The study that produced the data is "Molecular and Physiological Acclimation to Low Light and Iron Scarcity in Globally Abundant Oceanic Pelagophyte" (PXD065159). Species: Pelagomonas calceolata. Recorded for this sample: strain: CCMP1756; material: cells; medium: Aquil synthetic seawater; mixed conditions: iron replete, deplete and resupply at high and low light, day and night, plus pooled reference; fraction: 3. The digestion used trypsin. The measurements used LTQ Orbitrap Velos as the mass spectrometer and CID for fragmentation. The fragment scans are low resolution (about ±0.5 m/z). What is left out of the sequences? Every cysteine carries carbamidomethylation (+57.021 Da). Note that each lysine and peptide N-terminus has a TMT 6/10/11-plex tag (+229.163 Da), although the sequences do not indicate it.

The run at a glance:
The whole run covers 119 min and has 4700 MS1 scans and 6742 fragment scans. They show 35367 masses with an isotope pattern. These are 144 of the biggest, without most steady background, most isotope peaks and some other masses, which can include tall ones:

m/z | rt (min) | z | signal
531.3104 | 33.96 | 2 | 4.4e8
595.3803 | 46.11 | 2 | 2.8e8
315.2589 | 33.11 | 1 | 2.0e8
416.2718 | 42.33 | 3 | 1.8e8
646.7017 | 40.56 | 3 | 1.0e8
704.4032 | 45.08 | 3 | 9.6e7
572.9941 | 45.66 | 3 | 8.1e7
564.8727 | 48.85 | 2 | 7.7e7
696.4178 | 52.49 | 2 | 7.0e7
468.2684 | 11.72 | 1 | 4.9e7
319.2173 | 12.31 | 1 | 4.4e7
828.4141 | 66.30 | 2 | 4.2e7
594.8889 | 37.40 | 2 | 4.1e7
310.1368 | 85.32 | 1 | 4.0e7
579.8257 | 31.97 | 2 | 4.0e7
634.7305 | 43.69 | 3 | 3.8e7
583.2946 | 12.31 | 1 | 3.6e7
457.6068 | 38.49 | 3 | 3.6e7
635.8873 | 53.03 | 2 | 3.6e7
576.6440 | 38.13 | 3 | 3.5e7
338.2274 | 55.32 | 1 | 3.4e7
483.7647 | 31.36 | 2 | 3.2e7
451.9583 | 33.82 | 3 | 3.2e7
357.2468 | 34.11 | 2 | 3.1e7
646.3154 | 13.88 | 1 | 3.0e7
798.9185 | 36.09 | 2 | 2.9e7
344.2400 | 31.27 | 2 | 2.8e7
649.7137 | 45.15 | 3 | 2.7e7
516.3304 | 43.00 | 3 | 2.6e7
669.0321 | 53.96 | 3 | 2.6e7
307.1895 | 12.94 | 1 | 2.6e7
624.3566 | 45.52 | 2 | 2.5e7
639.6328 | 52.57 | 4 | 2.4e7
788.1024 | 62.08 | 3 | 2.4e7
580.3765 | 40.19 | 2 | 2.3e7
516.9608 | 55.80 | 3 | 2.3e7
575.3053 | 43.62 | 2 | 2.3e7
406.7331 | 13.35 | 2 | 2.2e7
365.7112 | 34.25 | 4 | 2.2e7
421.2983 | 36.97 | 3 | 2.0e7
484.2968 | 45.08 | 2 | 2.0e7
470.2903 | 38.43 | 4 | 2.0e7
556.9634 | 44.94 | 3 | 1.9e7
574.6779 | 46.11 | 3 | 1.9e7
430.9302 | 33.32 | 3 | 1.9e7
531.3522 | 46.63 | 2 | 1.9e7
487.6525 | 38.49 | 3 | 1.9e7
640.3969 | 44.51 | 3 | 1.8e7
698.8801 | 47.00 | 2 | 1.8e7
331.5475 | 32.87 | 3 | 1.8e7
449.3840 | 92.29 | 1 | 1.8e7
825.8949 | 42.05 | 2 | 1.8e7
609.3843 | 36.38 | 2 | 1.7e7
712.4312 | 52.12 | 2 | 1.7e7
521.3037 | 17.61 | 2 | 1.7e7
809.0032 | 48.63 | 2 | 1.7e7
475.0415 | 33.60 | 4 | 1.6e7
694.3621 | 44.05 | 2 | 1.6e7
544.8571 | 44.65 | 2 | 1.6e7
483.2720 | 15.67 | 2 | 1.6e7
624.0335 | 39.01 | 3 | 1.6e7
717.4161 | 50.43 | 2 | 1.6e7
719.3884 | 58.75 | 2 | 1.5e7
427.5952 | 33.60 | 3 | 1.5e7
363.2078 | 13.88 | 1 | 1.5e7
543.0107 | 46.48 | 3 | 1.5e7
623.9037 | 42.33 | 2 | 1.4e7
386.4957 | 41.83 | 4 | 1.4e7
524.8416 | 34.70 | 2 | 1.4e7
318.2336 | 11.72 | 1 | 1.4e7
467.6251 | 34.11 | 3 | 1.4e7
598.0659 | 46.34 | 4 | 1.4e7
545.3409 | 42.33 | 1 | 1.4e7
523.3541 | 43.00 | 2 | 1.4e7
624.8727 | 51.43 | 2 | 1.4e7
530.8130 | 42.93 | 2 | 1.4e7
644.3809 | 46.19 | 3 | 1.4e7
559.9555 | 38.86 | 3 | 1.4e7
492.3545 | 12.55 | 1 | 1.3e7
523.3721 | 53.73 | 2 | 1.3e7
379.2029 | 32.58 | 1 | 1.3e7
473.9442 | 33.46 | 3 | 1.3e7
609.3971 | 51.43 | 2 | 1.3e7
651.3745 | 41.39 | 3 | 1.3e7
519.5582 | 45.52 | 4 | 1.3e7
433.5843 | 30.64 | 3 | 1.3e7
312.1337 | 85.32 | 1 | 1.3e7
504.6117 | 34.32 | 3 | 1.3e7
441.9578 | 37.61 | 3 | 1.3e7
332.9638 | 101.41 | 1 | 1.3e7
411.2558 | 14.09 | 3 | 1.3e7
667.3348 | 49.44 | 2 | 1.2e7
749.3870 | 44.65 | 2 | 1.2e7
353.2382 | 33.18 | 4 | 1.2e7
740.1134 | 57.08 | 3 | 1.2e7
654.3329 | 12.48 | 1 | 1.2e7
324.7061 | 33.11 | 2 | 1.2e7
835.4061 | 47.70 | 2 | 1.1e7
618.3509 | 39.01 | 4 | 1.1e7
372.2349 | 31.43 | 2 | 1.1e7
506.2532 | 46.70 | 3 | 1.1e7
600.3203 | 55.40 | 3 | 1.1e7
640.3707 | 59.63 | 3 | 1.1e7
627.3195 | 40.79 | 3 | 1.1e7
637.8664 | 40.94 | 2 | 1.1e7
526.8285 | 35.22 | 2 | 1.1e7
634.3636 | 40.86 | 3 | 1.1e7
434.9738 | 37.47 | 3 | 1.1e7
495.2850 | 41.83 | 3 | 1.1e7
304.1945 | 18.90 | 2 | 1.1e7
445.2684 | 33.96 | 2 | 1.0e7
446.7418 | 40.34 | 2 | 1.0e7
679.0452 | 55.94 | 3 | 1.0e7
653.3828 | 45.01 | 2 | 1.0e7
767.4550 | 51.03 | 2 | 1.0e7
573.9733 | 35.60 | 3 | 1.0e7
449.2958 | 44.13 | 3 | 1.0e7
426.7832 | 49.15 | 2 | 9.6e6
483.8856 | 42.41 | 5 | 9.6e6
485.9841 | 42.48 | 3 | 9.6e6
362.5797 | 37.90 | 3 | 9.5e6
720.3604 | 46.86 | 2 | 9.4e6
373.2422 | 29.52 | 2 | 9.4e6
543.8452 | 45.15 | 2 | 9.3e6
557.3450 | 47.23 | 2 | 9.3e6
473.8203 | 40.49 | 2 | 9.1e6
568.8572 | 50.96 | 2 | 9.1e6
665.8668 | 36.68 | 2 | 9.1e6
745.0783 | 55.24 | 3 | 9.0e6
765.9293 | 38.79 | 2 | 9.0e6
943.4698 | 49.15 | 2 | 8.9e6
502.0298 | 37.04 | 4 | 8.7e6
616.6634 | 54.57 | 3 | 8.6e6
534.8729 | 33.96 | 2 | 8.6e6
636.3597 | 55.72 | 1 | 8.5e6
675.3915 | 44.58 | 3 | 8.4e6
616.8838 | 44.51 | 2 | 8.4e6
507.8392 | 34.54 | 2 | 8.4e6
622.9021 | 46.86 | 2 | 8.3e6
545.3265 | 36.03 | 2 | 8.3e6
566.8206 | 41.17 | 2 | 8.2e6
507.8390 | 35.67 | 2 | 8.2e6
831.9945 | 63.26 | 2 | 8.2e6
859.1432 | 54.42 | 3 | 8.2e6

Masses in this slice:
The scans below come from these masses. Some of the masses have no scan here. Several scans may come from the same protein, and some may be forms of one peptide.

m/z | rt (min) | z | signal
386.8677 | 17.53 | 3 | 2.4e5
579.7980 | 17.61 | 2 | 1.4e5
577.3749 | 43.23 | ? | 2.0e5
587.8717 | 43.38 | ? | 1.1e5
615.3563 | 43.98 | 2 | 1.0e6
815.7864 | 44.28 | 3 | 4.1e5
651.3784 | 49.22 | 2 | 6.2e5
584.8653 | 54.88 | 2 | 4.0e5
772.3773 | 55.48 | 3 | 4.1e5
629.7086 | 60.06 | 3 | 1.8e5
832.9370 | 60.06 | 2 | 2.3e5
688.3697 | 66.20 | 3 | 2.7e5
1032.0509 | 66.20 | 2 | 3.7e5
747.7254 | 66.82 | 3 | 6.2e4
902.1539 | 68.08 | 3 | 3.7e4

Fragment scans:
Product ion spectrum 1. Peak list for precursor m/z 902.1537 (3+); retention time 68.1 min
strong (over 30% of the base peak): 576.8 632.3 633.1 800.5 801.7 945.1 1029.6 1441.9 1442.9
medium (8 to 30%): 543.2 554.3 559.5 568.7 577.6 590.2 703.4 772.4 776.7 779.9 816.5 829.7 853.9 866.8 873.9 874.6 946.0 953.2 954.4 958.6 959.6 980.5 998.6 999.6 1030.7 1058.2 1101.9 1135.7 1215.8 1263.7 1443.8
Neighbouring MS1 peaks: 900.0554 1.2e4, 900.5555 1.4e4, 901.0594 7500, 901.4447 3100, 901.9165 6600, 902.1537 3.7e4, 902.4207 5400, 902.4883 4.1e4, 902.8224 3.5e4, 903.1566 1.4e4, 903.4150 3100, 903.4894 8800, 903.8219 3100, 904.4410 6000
Explained peaks: 543.2 is b3; 568.7 is b9²⁺; 590.2 is y5; 632.3 is b10²⁺; 703.4 is y6; 772.4 is a6; 776.7 is y15-H2O²⁺; 779.9 is b13-H2O²⁺; 800.5 is b6; 801.7 is b6 isotope; 816.5 is y7; 853.9 is y16²⁺; 873.9 is b15²⁺; 945.1 is b17²⁺; 953.2 is y18²⁺; 958.6 is y9; 959.6 is y9 isotope; 980.5 is b8-H2O; 998.6 is b8; 999.6 is b8 isotope; 1029.6 is y10; 1030.7 is y10 isotope; 1058.2 is b19²⁺; 1101.9 is b20²⁺; 1135.7 is b9; 1215.8 is y12; 1263.7 is b10; 1441.9 is y14; 1442.9 is y14 isotope
Best candidate: AIEAGEPTHQPESVAAALLSSLQR
Confidence: almost certain
From: 3-dehydrosphinganine reductase (PECAL_1P05490, A0A8J2WWI1)

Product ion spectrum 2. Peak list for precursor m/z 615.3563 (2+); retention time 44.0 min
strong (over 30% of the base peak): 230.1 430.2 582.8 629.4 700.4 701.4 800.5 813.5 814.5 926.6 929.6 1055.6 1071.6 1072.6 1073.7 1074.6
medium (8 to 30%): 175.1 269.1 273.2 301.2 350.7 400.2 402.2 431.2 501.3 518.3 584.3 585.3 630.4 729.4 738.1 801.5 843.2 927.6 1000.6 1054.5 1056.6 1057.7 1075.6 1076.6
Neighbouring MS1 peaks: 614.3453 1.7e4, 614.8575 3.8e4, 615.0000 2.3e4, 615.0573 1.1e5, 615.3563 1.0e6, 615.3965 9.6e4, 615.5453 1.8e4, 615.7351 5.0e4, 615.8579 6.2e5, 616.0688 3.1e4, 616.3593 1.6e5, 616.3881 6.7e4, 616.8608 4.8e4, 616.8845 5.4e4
Explained peaks: 175.1 is y1; 273.2 is a1; 301.2 is b1; 400.2 is y3-NH3; 402.2 is a2; 430.2 is b2; 431.2 is b2 isotope; 501.3 is b3; 584.3 is y5-NH3; 629.4 is b4; 630.4 is b4 isotope; 700.4 is b5; 701.4 is b5 isotope; 729.4 is y6; 800.5 is y7; 801.5 is y7 isotope; 813.5 is b6; 814.5 is b6 isotope; 926.6 is b7; 927.6 is b7 isotope; 929.6 is y8; 1055.6 is b8; 1056.6 is b8 isotope
Best candidate: AEAQALIER
Confidence: highly likely
From: Uncharacterized protein (PECAL_2P17530, A0A8J2WWJ8)

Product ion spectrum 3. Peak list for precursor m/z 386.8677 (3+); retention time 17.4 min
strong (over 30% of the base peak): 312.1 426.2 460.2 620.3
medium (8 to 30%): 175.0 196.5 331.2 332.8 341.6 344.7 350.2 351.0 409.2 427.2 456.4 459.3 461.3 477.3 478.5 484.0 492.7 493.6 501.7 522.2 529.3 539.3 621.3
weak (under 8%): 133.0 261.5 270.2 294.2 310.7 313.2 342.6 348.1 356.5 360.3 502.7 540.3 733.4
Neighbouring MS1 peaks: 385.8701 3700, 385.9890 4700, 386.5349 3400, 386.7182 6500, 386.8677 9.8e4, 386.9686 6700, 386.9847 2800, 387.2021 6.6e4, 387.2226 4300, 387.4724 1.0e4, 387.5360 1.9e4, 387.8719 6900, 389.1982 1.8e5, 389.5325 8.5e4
Explained peaks: 175.0 is y1; 270.2 is y4²⁺; 294.2 is y2-H2O; 312.1 is y2; 331.2 is b1; 350.2 is y5²⁺; 409.2 is y3-NH3; 426.2 is y3; 427.2 is y3 isotope; 460.2 is b2; 461.3 is b2 isotope; 492.7 is b6²⁺; 539.3 is y4; 540.3 is y4 isotope; 620.3 is b3; 621.3 is b3 isotope; 733.4 is b4
Best candidate: TECLNHR
Confidence: almost certain
From: Proteasome subunit alpha type (PECAL_4P06180, A0A8J2SUM5)

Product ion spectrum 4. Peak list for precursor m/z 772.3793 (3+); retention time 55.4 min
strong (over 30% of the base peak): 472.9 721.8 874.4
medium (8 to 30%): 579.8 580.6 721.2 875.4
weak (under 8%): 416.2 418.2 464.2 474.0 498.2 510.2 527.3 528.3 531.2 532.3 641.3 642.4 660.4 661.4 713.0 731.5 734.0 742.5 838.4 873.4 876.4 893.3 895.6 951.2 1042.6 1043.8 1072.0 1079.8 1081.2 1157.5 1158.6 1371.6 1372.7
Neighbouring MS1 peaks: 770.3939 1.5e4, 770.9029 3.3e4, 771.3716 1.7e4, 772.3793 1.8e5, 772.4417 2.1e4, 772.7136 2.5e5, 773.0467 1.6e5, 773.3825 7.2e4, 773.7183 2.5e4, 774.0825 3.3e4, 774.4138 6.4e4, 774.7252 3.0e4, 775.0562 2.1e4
Explained peaks: 416.2 is b1; 472.9 is y8²⁺; 527.3 is y5; 528.3 is y5 isotope; 531.2 is b2; 532.3 is b2 isotope; 579.8 is y10²⁺; 641.3 is y6; 660.4 is b3; 661.4 is b3 isotope; 721.8 is y13²⁺; 874.4 is b5; 875.4 is b5 isotope; 1157.5 is b8; 1371.6 is b10; 1372.7 is b10 isotope
Best candidate: WDEVDPADVDFRNPPASR
Confidence: almost certain
From: SGF29 C-terminal domain-containing protein (PECAL_3P07610, A0A8J2SEZ6)

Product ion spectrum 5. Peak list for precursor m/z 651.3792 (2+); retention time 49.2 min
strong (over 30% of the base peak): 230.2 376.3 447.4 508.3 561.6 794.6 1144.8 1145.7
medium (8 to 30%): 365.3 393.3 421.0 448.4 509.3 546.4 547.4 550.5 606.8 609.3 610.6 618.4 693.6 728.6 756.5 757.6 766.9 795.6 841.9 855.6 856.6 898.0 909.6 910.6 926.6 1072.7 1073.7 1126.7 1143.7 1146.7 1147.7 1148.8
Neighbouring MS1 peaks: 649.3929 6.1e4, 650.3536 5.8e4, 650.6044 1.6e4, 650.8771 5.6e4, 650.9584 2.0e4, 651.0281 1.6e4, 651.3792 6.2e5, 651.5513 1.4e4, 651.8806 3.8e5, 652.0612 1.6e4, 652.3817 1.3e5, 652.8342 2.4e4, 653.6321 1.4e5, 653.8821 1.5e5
Explained peaks: 365.3 is a1; 376.3 is y1; 393.3 is b1; 447.4 is y2; 448.4 is y2 isotope; 508.3 is b2; 509.3 is b2 isotope; 546.4 is y3; 547.4 is y3 isotope; 609.3 is b3; 693.6 is y4; 756.5 is b4; 757.6 is b4 isotope; 794.6 is y5; 795.6 is y5 isotope; 855.6 is b5; 856.6 is b5 isotope; 909.6 is y6; 910.6 is y6 isotope; 926.6 is b6
Best candidate: YDTFVAK
Confidence: almost certain
From: Eukaryotic translation initiation factor 3 subunit L (PCAL00307_LOCUS10682, A0A7S3ZVD0)

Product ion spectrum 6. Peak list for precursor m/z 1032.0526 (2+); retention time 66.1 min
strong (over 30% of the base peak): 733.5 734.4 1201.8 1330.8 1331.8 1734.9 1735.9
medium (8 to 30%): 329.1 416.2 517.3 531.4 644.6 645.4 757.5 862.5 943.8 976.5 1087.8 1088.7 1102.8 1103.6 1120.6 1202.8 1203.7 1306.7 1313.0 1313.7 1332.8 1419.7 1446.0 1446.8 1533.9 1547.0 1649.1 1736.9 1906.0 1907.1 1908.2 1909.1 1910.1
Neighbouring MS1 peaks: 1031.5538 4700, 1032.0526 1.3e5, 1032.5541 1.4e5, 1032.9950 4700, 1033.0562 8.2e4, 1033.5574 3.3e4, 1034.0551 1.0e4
Explained peaks: 329.1 is b1; 416.2 is b2; 517.3 is b3; 531.4 is y5; 644.6 is y6; 733.5 is b5; 734.4 is b5 isotope; 757.5 is y7; 862.5 is b6; 943.8 is y8; 976.5 is b7; 1087.8 is y10; 1088.7 is y10 isotope; 1103.6 is b9-NH3; 1120.6 is b9; 1201.8 is y11; 1202.8 is y11 isotope; 1306.7 is b10; 1313.7 is y12-NH3; 1330.8 is y12; 1331.8 is y12 isotope; 1419.7 is b11; 1446.0 is y13; 1446.8 is y13 isotope; 1547.0 is y14; 1734.9 is y16; 1735.9 is y16 isotope
Best candidate: VSTTDENGSWILASVVR
Confidence: almost certain
From: SGF29 C-terminal domain-containing protein (PECAL_3P07610, A0A8J2SEZ6)

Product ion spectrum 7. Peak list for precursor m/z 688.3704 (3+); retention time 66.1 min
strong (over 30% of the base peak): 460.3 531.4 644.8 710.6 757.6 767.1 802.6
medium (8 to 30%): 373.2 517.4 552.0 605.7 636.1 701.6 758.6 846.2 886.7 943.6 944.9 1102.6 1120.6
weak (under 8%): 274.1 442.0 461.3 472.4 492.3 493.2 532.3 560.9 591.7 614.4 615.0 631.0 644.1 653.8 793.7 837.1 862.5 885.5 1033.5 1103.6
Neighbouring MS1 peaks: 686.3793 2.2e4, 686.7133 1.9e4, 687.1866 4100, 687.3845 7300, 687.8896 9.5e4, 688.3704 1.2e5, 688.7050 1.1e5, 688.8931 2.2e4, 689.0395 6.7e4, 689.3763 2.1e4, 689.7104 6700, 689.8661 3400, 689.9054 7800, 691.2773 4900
Same neutral mass as scan 6, in a different charge state and at about the same time. Recurring here: scan 6's b6, b9, y5, y7 and y8.
Explained peaks: 274.1 is y2; 373.2 is y3; 460.3 is y4; 461.3 is y4 isotope; 472.4 is y8²⁺; 517.4 is b3 or b8²⁺; 531.4 is y5; 532.3 is y5 isotope; 552.0 is b9-H2O²⁺; 560.9 is b9²⁺; 644.8 is b10-H2O²⁺ or y6; 653.8 is b10²⁺; 701.6 is b11-H2O²⁺; 710.6 is b11²⁺; 757.6 is y7; 758.6 is y7 isotope; 767.1 is b12²⁺; 802.6 is b13²⁺; 837.1 is b14-H2O²⁺; 846.2 is b14²⁺; 862.5 is b6; 886.7 is b15-H2O²⁺; 943.6 is y8; 944.9 is b16²⁺; 1033.5 is b8; 1102.6 is b9-H2O; 1120.6 is b9
Best candidate: VSTTDENGSWILASVVR
Confidence: almost certain
From: SGF29 C-terminal domain-containing protein (PECAL_3P07610, A0A8J2SEZ6)

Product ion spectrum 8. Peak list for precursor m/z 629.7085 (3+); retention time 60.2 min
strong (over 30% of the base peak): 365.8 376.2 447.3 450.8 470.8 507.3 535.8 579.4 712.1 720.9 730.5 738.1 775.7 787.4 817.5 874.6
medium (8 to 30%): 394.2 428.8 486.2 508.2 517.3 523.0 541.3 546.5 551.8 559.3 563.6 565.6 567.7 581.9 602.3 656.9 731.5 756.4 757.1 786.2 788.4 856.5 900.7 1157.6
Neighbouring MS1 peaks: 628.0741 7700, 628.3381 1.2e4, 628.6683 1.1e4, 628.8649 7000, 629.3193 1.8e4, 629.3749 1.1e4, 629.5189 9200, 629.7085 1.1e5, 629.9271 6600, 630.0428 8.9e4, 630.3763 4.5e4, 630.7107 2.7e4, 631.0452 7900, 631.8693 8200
Explained peaks: 365.8 is y5²⁺; 376.2 is y1; 428.8 is y7-H2O²⁺; 447.3 is y2; 450.8 is b7²⁺; 507.3 is b8²⁺; 535.8 is b9²⁺; 546.5 is y3; 579.4 is b10²⁺; 712.1 is b13-H2O²⁺; 720.9 is b13²⁺; 730.5 is y5; 731.5 is y5 isotope; 756.4 is b14²⁺; 787.4 is b6; 788.4 is b6 isotope; 817.5 is y6; 856.5 is y7-H2O; 874.6 is y7; 1157.6 is b10
Best candidate: AAAMVNILGSPSVAK
Confidence: almost certain
From: ATP-grasp domain-containing protein (PECAL_1P30000, A0A8J2WTF3)

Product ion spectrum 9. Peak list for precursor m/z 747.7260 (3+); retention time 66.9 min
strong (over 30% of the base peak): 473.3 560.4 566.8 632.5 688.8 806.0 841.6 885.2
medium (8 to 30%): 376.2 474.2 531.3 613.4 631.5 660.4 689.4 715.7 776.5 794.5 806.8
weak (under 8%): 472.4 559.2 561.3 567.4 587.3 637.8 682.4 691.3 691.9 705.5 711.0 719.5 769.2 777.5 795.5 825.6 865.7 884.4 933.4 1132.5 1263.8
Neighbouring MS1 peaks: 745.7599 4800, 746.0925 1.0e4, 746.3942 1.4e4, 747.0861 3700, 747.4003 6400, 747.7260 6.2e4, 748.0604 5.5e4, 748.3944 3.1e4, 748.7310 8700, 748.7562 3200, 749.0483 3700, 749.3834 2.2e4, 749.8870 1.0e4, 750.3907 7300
Explained peaks: 376.2 is y1; 473.3 is y2; 474.2 is y2 isotope; 531.3 is b7²⁺; 559.2 is a3; 560.4 is y3; 561.3 is y3 isotope; 566.8 is b8²⁺; 587.3 is b3; 613.4 is y4-H2O; 631.5 is y4; 632.5 is b9²⁺; 688.8 is b10²⁺; 715.7 is b11-H2O²⁺; 776.5 is y5-H2O; 794.5 is y5; 795.5 is y5 isotope; 806.0 is b12²⁺; 841.6 is b13²⁺; 885.2 is b14²⁺; 933.4 is b15²⁺; 1132.5 is b8
Best candidate: NDQPTFEAMLAYASPK
Confidence: almost certain
From: Eukaryotic translation initiation factor 3 subunit L (PCAL00307_LOCUS10682, A0A7S3ZVD0)

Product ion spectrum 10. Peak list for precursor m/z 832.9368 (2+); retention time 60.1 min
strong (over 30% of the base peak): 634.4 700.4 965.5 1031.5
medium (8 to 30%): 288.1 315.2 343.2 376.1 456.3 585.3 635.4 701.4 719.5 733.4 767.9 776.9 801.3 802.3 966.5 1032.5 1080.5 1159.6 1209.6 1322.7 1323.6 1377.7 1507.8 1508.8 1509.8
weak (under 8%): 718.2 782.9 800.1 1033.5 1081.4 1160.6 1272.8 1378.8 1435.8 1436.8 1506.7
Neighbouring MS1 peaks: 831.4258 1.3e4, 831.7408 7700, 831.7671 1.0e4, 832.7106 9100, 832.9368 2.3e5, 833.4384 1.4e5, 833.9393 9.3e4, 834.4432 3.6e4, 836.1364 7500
Explained peaks: 315.2 is a1; 343.2 is b1; 376.1 is y3-NH3; 456.3 is b2; 585.3 is b3; 634.4 is y6; 635.4 is y6 isotope; 700.4 is b4; 701.4 is b4 isotope; 965.5 is y9; 966.5 is y9 isotope; 1031.5 is b7; 1032.5 is b7 isotope; 1080.5 is y10; 1081.4 is y10 isotope; 1159.6 is b9; 1160.6 is b9 isotope; 1209.6 is y11; 1272.8 is b10; 1322.7 is y12; 1323.6 is y12 isotope
Best candidate: LLEDESDAGIAFR
Confidence: almost certain
From: DNA polymerase delta subunit 3 (PECAL_3P08270, A0A8J2WX15)

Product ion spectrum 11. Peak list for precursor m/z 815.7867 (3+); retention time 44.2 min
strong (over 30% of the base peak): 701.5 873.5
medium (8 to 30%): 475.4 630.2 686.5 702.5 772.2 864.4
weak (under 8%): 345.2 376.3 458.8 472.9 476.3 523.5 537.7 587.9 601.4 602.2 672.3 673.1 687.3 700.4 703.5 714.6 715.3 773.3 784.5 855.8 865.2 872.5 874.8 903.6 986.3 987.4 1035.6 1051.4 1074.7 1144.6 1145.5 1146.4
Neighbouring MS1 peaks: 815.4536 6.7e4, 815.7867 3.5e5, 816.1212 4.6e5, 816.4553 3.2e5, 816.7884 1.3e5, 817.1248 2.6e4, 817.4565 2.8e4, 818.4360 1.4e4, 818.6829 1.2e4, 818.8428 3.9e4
Explained peaks: 345.2 is b1; 376.3 is y1; 472.9 is b4²⁺; 475.4 is y2; 476.3 is y2 isotope; 601.4 is b6²⁺; 630.2 is b7²⁺; 686.5 is b8²⁺; 701.5 is y4; 702.5 is y4 isotope; 772.2 is b10²⁺; 864.4 is b12-H2O²⁺ or b12-NH3²⁺; 873.5 is b12²⁺; 903.6 is y6; 1035.6 is b15²⁺; 1051.4 is y15²⁺; 1074.7 is y8
Best candidate: DLKEEQGLGNSDPEVK
Confidence: almost certain
From: WHEP-TRS domain-containing protein (PECAL_3P10400, A0A8J2SPC8)

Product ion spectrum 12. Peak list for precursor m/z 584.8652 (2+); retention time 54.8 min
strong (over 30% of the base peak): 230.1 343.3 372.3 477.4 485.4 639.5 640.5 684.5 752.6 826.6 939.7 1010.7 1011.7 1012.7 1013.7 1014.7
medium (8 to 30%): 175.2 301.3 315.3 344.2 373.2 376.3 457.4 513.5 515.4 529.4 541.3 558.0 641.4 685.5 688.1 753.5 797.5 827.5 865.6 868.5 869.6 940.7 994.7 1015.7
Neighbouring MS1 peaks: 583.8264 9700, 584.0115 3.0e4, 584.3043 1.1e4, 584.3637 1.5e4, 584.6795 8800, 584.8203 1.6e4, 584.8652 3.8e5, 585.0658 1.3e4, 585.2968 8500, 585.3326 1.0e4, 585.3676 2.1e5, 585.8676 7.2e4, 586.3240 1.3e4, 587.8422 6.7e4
Explained peaks: 175.2 is y1; 301.3 is b1; 372.3 is b2; 373.2 is b2 isotope; 457.4 is a3; 485.4 is b3; 639.5 is b5; 684.5 is y6; 685.5 is y6 isotope; 752.6 is b6; 753.5 is b6 isotope; 797.5 is y7; 865.6 is b7; 868.5 is y8; 869.6 is y8 isotope; 994.7 is b8
Best candidate: AALPGLLER
Confidence: highly likely
From: 3-dehydrosphinganine reductase (PECAL_1P05490, A0A8J2WWI1)

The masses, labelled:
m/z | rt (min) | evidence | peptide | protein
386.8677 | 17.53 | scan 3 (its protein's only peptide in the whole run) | TECLNHR | Proteasome subunit alpha type (A0A8J2SUM5) (rests on one peptide)
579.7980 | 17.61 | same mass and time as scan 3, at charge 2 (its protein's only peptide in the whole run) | TECLNHR | Proteasome subunit alpha type (A0A8J2SUM5) (rests on one peptide)
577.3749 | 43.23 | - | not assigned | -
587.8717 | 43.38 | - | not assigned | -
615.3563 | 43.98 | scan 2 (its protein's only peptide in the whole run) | AEAQALIER | Uncharacterized protein (A0A8J2WWJ8) (rests on one peptide)
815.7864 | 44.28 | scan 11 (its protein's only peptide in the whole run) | DLKEEQGLGNSDPEVK | WHEP-TRS domain-containing protein (A0A8J2SPC8) (rests on one peptide)
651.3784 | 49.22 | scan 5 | YDTFVAK | Eukaryotic translation initiation factor 3 subunit L (A0A7S3ZVD0)
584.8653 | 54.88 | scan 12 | AALPGLLER | 3-dehydrosphinganine reductase (A0A8J2WWI1)
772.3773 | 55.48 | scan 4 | WDEVDPADVDFRNPPASR | SGF29 C-terminal domain-containing protein (A0A8J2SEZ6)
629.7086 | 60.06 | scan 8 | AAAMVNILGSPSVAK | ATP-grasp domain-containing protein (A0A8J2WTF3)
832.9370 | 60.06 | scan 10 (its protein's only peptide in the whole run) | LLEDESDAGIAFR | DNA polymerase delta subunit 3 (A0A8J2WX15) (rests on one peptide)
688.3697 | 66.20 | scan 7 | VSTTDENGSWILASVVR | SGF29 C-terminal domain-containing protein (A0A8J2SEZ6)
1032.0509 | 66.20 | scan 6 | VSTTDENGSWILASVVR | SGF29 C-terminal domain-containing protein (A0A8J2SEZ6)
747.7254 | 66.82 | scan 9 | NDQPTFEAMLAYASPK | Eukaryotic translation initiation factor 3 subunit L (A0A7S3ZVD0)
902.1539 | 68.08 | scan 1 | AIEAGEPTHQPESVAAALLSSLQR | 3-dehydrosphinganine reductase (A0A8J2WWI1)

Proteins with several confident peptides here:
- Scans 1 and 12: 2 peptides of 3-dehydrosphinganine reductase (PECAL_1P05490, A0A8J2WWI1). These scans cover residues 223-231 and 305-328 of its 501 residues.
- Scans 4, 6 and 7: 2 peptides of SGF29 C-terminal domain-containing protein (PECAL_3P07610, A0A8J2SEZ6). These scans cover residues 138-155 and 379-395 of its 642 residues.
- Scans 5 and 9: 2 peptides of Eukaryotic translation initiation factor 3 subunit L (PCAL00307_LOCUS10682, A0A7S3ZVD0). These scans cover residues 340-355 and 484-490 of its 513 residues.